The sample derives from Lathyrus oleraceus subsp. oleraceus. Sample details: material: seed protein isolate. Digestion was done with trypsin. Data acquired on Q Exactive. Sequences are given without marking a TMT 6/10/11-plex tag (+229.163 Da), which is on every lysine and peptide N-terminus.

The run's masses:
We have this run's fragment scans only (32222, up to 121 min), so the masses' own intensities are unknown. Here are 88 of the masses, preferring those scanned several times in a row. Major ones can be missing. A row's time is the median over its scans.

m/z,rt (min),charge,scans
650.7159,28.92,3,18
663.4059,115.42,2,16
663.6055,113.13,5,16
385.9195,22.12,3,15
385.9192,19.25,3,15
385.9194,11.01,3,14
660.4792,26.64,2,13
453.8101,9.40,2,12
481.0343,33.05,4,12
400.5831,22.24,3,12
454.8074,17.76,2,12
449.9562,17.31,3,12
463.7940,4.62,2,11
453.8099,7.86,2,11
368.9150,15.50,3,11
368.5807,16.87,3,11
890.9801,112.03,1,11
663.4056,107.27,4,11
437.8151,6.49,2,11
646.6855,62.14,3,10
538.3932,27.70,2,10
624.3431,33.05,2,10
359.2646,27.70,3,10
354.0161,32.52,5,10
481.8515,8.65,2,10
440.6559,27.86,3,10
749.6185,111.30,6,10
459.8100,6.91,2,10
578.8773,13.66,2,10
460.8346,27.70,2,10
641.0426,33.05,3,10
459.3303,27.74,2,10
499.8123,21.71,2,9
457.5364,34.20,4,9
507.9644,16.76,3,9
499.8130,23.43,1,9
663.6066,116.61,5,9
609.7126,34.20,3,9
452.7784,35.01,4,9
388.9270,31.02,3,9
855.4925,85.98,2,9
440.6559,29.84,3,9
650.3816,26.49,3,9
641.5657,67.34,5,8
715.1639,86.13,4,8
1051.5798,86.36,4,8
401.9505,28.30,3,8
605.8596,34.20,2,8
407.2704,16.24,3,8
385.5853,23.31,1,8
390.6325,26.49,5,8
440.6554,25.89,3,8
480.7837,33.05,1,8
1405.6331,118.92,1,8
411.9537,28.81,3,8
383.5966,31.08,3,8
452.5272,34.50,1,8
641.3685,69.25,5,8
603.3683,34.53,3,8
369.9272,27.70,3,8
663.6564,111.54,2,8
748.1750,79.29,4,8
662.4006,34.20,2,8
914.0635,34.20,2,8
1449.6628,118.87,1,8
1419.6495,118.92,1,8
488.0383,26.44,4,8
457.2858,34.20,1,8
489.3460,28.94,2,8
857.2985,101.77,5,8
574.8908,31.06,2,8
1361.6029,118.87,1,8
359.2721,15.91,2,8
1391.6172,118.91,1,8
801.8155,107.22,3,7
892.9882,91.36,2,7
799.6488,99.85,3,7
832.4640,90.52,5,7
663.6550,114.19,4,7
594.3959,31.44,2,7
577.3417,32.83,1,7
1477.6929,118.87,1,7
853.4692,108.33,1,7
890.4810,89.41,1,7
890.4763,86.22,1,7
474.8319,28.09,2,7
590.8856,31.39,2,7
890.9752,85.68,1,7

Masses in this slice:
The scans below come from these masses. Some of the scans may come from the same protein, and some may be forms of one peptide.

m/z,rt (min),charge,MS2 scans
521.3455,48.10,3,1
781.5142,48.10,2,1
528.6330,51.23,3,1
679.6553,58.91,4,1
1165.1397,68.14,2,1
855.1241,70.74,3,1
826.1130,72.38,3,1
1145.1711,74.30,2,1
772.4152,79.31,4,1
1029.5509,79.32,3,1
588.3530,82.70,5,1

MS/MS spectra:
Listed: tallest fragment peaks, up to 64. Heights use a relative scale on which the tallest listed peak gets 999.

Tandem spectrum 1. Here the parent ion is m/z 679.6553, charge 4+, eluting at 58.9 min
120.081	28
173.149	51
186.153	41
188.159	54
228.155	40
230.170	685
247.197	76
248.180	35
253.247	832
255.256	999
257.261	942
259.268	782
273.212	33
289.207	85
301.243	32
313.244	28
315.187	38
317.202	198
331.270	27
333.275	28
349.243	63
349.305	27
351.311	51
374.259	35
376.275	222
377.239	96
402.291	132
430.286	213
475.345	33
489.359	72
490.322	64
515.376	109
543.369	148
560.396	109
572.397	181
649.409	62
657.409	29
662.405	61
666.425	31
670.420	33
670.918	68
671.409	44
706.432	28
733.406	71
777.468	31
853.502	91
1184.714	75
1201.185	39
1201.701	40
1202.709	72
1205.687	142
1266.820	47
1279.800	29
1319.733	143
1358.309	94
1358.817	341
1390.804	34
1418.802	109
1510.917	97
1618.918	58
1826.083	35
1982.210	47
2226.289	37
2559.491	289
Peptide call: FLAGDKDNVISQIQRPVK
Assignment confidence: almost certain
Next best: none found
Protein: a variant or close relative of Vicilin (P13918)
Assigned peaks: 120.081 = F immonium, 230.170 = tag ion, 349.243 = a1, 376.275 = y1, 377.239 = b1, 475.345 = y2, 490.322 = b2, 572.397 = y3, 649.409 = y9++, 733.406 = b5, 1205.687 = b7, 1279.800 = y9-H2O, 1319.733 = b8, 1358.309 = prec++, 1390.804 = a9, 1418.802 = b9, 1510.917 = y11, 1618.918 = b11, 2226.289 = y16

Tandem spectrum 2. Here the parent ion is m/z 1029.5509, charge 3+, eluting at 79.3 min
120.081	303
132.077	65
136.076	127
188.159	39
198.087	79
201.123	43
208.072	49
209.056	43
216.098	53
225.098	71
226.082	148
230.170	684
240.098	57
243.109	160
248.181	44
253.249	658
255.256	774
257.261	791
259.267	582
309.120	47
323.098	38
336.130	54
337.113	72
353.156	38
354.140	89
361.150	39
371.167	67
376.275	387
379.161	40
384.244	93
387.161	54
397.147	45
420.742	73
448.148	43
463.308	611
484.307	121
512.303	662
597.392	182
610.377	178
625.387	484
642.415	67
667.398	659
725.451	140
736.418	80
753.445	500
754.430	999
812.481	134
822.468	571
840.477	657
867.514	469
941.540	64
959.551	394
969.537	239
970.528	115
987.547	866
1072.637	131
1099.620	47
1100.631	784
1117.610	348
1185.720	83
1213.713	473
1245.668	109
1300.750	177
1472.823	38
Peptide call: PGQLQSFLLSGNQNQQSYLSGFSK
Assignment confidence: almost certain
Next best: none found
Protein: a variant or close relative of Vicilin (P13918)
Assigned peaks: 120.081 = F immonium, 136.076 = Y immonium, 198.087 = QS-H2O internal, 201.123 = LS internal, 216.098 = QS internal, 230.170 = tag ion, 243.109 = NQ internal, 361.150 = QSY-H2O internal, 371.167 = QNQ internal, 376.275 = y1, 379.161 = QSY internal, 384.244 = b2, 387.161 = SGNQ internal, 463.308 = y2, 484.307 = a3, 512.303 = b3, 597.392 = a4, 610.377 = y3, 625.387 = b4, 667.398 = y4, 725.451 = a5, 736.418 = b5-NH3, 753.445 = b5, 754.430 = y5, 812.481 = a6, 822.468 = b6-H2O, 840.477 = b6, 867.514 = y6, 959.551 = a7, 969.537 = b7-H2O, 970.528 = b7-NH3, 987.547 = b7, 1072.637 = a8, 1100.631 = b8, 1117.610 = y8, 1185.720 = a9, 1213.713 = b9, 1245.668 = y9, 1300.750 = b10

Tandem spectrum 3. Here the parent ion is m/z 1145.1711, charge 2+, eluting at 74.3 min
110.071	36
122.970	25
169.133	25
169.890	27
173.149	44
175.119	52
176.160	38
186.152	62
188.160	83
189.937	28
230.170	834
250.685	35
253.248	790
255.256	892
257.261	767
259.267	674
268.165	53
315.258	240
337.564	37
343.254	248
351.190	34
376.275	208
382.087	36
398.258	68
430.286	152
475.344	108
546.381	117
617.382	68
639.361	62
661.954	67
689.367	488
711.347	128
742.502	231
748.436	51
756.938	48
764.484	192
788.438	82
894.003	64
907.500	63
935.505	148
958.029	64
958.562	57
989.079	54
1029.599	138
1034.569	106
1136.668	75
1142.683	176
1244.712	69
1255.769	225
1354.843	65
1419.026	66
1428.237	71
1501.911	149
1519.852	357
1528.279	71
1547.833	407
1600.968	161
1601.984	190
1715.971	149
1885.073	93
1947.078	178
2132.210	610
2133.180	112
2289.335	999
Peptide call: no confident match

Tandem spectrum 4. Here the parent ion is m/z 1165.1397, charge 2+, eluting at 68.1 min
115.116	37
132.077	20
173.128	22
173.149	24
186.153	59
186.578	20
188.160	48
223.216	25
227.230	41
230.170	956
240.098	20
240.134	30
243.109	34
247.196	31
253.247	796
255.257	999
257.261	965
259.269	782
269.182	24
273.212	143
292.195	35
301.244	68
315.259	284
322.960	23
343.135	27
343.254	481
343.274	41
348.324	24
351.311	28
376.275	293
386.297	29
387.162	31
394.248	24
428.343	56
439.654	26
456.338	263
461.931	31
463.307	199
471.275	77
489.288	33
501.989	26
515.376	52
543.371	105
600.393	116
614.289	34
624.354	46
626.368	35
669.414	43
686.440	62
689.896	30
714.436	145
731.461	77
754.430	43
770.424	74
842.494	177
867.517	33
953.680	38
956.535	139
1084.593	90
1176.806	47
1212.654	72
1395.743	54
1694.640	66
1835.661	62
Relative to scan 2, the neutral mass is about 757.37 Da lighter. Shared peaks include scan 2's y1, y2, y5 and y6. Moved by the same mass: scan 2's b9 to 456.338 (b2 here), b10 to 543.371 (b3 here).
Peptide call: LLSGNQNQQSYLSGFSK
Assignment confidence: almost certain
Next best: none found
Protein: a variant or close relative of Vicilin (P13918)
Assigned peaks: 230.170 = tag ion, 315.259 = a1, 343.254 = b1, 376.275 = y1, 387.162 = SGNQ internal, 428.343 = a2, 456.338 = b2, 463.307 = y2, 515.376 = a3, 543.371 = b3, 600.393 = b4, 686.440 = a5, 714.436 = b5, 754.430 = y5, 842.494 = b6, 867.517 = y6, 956.535 = b7, 1084.593 = b8, 1212.654 = b9

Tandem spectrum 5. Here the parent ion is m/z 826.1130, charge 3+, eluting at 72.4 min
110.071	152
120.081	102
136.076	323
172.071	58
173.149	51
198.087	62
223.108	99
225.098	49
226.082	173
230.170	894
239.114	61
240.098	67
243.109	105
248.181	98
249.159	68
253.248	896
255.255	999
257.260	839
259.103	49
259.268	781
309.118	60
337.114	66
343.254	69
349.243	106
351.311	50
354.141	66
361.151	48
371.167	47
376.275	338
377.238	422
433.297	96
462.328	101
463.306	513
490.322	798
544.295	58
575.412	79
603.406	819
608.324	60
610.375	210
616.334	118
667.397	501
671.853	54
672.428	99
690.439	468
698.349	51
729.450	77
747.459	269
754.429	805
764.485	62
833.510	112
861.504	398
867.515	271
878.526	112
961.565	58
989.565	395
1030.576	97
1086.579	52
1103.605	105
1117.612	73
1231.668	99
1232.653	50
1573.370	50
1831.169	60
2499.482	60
Compared with scan 4, this peptide measures about 147.05 Da heavier. Recurring here: that scan's y1, y2, y5 and y6. Shifted by that mass: that scan's b3 to 690.439 (b4 here), b4 to 747.459 (b5 here), b5 to 861.504 (b6 here), b6 to 989.565 (b7 here), b7 to 1103.605 (b8 here).
Peptide call: FLLSGNQNQQSYLSGFSK
Assignment confidence: almost certain
Next best: none found
Protein: a variant or close relative of Vicilin (P13918)
Assigned peaks: 120.081 = F immonium, 136.076 = Y immonium, 172.071 = GN internal, 230.170 = tag ion, 243.109 = NQ internal, 259.103 = SGN internal, 349.243 = a1, 371.167 = QNQ internal, 376.275 = y1, 377.238 = b1, 462.328 = a2, 463.306 = y2, 490.322 = b2, 575.412 = a3, 603.406 = b3, 610.375 = y3, 667.397 = y4, 672.428 = b4-H2O, 690.439 = b4, 729.450 = b5-H2O, 747.459 = b5, 754.429 = y5, 833.510 = a6, 861.504 = b6, 867.515 = y6, 961.565 = a7, 989.565 = b7, 1030.576 = y7, 1086.579 = b8-NH3, 1103.605 = b8, 1117.612 = y8, 1231.668 = b9

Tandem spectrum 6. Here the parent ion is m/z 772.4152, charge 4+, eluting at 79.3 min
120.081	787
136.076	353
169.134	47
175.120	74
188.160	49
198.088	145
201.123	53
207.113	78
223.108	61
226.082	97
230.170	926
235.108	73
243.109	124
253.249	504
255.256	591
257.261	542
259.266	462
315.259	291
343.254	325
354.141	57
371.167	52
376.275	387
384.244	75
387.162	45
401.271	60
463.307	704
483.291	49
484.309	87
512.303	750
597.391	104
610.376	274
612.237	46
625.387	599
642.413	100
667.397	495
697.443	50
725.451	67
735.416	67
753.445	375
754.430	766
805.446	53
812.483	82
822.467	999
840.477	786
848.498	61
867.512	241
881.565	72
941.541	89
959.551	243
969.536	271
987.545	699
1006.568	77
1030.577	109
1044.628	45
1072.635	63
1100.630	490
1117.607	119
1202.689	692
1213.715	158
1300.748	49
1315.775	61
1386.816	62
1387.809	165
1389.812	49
The same neutral mass as scan 2, at another charge and at about the same time. Shared peaks include scan 2's b10, y1, y2, y3, y4, y5, y6 and y8.
Peptide call: PGQLQSFLLSGNQNQQSYLSGFSK
Assignment confidence: almost certain
Next best: none found
Protein: a variant or close relative of Vicilin (P13918)
Assigned peaks: 120.081 = F immonium, 136.076 = Y immonium, 201.123 = LS internal, 207.113 = SF-CO internal, 230.170 = tag ion, 235.108 = SF internal, 243.109 = NQ internal, 371.167 = QNQ internal, 376.275 = y1, 384.244 = b2, 387.162 = SGNQ internal, 463.307 = y2, 484.309 = a3, 512.303 = b3, 597.391 = a4, 610.376 = y3, 625.387 = b4, 667.397 = y4, 725.451 = a5, 753.445 = b5, 754.430 = y5, 812.483 = a6, 822.467 = b6-H2O, 840.477 = b6, 867.512 = y6, 959.551 = a7, 969.536 = b7-H2O, 987.545 = b7, 1030.577 = y7, 1072.635 = a8, 1100.630 = b8, 1117.607 = y8, 1213.715 = b9, 1300.748 = b10

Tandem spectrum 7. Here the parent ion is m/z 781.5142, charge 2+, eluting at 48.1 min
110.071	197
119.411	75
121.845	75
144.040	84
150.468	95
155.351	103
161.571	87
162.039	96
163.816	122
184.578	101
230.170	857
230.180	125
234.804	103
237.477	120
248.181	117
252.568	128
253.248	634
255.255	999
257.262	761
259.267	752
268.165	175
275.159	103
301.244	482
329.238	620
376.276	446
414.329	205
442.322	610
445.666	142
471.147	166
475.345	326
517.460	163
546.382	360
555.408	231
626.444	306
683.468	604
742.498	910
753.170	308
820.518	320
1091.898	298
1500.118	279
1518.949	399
Peptide call: VILAGHPVAVK
Assignment confidence: almost certain
Next best: none found
Protein: a variant or close relative of Vicilin (P13918)
Assigned peaks: 110.071 = H immonium, 230.170 = tag ion, 268.165 = PVA internal, 301.244 = a1, 329.238 = b1, 376.276 = y1, 414.329 = a2, 442.322 = b2, 475.345 = y2, 546.382 = y3, 555.408 = b3, 626.444 = b4, 683.468 = b5, 742.498 = y5, 820.518 = b6

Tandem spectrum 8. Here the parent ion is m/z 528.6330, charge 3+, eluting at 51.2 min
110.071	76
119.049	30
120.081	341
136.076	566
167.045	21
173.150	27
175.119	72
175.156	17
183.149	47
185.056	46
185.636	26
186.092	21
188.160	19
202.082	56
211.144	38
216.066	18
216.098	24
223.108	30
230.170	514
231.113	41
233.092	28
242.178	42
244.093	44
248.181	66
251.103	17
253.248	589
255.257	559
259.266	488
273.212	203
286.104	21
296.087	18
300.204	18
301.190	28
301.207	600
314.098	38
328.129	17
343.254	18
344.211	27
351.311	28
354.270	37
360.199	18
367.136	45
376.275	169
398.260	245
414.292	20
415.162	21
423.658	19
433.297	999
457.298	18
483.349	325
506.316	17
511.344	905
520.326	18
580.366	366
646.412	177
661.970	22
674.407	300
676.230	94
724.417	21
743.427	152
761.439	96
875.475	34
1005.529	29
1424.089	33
Peptide call: APIYSNEFGK
Assignment confidence: almost certain
Next best: none found
Protein: a variant or close relative of Vicilin (P13918)
Assigned peaks: 120.081 = F immonium, 136.076 = Y immonium, 183.149 = PI-CO internal, 202.082 = SN internal, 211.144 = PI internal, 216.098 = NE-CO internal, 223.108 = YS-CO internal, 230.170 = tag ion, 233.092 = YS-H2O internal, 244.093 = NE internal, 251.103 = YS internal, 273.212 = a1, 301.207 = b1, 376.275 = y1, 398.260 = b2, 433.297 = y2, 483.349 = a3, 511.344 = b3, 580.366 = y3, 646.412 = a4, 674.407 = b4, 743.427 = b5-H2O, 761.439 = b5, 875.475 = b6

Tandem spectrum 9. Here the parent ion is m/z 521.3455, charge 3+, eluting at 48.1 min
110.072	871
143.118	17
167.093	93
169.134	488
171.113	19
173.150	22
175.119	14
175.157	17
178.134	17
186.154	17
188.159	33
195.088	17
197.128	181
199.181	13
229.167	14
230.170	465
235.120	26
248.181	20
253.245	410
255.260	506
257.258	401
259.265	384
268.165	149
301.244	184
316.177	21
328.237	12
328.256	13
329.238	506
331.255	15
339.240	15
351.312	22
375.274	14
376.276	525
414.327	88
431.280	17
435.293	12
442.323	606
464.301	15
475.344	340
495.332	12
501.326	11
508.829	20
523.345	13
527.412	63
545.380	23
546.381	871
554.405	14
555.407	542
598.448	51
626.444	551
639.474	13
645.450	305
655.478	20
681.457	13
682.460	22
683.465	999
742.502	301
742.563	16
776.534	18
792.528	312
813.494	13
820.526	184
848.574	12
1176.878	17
Same neutral mass as scan 7, at another charge and at about the same time. Recurring here: that scan's b3, b4, b5, b6, y1, y2, y3 and y5.
Peptide call: VILAGHPVAVK
Assignment confidence: almost certain
Next best: none found
Protein: a variant or close relative of Vicilin (P13918)
Assigned peaks: 110.072 = H immonium, 143.118 = VA-CO internal, 167.093 = GH-CO internal, 169.134 = PV-CO internal, 171.113 = VA internal, 195.088 = GH internal, 197.128 = PV internal, 230.170 = tag ion, 235.120 = HP internal, 268.165 = PVA internal, 301.244 = a1, 329.238 = b1, 376.276 = y1, 414.327 = a2, 442.323 = b2, 475.344 = y2, 508.829 = b8++, 527.412 = a3, 546.381 = y3, 555.407 = b3, 598.448 = a4, 626.444 = b4, 645.450 = y4, 683.465 = b5, 742.502 = y5, 792.528 = a6, 820.526 = b6

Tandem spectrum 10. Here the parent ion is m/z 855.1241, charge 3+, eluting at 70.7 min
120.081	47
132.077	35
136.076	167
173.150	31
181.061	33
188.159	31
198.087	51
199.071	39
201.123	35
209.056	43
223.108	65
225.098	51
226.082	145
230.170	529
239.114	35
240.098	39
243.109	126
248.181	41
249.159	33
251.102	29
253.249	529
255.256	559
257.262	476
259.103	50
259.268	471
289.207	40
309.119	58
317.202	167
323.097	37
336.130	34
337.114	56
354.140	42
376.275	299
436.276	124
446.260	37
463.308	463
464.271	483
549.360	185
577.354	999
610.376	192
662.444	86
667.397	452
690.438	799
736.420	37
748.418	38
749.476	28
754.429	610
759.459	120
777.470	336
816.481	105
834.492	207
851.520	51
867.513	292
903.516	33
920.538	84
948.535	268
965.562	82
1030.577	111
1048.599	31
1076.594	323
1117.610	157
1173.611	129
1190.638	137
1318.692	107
Compared with scan 5, the neutral mass is about 87.03 Da heavier. Recurring here: scan 5's y1, y2, y3, y4, y5, y6, y7 and y8. Moved by the same mass: that scan's b1 to 464.271 (b2 here), b2 to 577.354 (b3 here), b3 to 690.438 (b4 here), b4 to 777.470 (b5 here), b5 to 834.492 (b6 here).
Peptide call: SFLLSGNQNQQSYLSGFSK
Assignment confidence: almost certain
Next best: none found
Protein: a variant or close relative of Vicilin (P13918)
Assigned peaks: 120.081 = F immonium, 136.076 = Y immonium, 201.123 = LS internal, 223.108 = SY-CO internal, 230.170 = tag ion, 243.109 = NQ internal, 251.102 = SY internal, 259.103 = SGN internal, 289.207 = a1, 317.202 = b1, 376.275 = y1, 436.276 = a2, 446.260 = b2-H2O, 463.308 = y2, 464.271 = b2, 549.360 = a3, 577.354 = b3, 610.376 = y3, 662.444 = a4, 667.397 = y4, 690.438 = b4, 736.420 = y5-H2O, 749.476 = a5, 754.429 = y5, 759.459 = b5-H2O, 777.470 = b5, 816.481 = b6-H2O, 834.492 = b6, 867.513 = y6, 920.538 = a7, 948.535 = b7, 1030.577 = y7, 1048.599 = a8, 1076.594 = b8, 1117.610 = y8, 1173.611 = b9-NH3, 1190.638 = b9, 1318.692 = b10

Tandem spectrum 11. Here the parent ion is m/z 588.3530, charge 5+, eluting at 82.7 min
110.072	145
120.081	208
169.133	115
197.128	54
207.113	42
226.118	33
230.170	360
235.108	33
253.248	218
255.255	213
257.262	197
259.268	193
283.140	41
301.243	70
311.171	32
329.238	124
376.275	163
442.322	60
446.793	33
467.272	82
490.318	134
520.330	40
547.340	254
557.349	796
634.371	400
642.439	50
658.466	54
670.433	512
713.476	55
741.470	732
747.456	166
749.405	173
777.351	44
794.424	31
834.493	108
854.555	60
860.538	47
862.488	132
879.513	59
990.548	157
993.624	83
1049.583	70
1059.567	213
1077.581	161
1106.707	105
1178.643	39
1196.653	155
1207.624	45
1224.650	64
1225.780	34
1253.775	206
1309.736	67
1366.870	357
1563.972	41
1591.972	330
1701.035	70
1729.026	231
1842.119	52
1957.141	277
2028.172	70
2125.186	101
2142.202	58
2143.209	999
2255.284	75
Peptide call: VLDLAIPVNRPGQLQSFLLSGNK
Assignment confidence: almost certain
Next best: none found
Protein: a variant or close relative of Vicilin (P13918)
Assigned peaks: 120.081 = F immonium, 230.170 = tag ion, 283.140 = PGQ internal, 301.243 = a1, 311.171 = PVN internal, 329.238 = b1, 376.275 = y1, 442.322 = b2, 467.272 = PVNR internal, 490.318 = y2, 547.340 = y3, 557.349 = b3, 634.371 = y4, 642.439 = a4, 670.433 = b4, 713.476 = a5, 741.470 = b5, 747.456 = y5, 854.555 = b6, 860.538 = y6

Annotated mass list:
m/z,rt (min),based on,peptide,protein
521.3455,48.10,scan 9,VILAGHPVAVK,a variant or close relative of Vicilin (P13918)
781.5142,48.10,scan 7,VILAGHPVAVK,a variant or close relative of Vicilin (P13918)
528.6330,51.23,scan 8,APIYSNEFGK,a variant or close relative of Vicilin (P13918)
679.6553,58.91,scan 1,FLAGDKDNVISQIQRPVK,a variant or close relative of Vicilin (P13918)
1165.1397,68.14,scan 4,LLSGNQNQQSYLSGFSK,a variant or close relative of Vicilin (P13918)
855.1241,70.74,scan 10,SFLLSGNQNQQSYLSGFSK,a variant or close relative of Vicilin (P13918)
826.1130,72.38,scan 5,FLLSGNQNQQSYLSGFSK,a variant or close relative of Vicilin (P13918)
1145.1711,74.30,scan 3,not assigned,-
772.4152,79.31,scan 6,PGQLQSFLLSGNQNQQSYLSGFSK,a variant or close relative of Vicilin (P13918)
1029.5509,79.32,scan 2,PGQLQSFLLSGNQNQQSYLSGFSK,a variant or close relative of Vicilin (P13918)
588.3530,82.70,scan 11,VLDLAIPVNRPGQLQSFLLSGNK,a variant or close relative of Vicilin (P13918)

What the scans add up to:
- Scans 1, 2, 4, 5, 6, 7, 8, 9, 10 and 11: 8 peptides of Vicilin (P13918) or of its close relatives.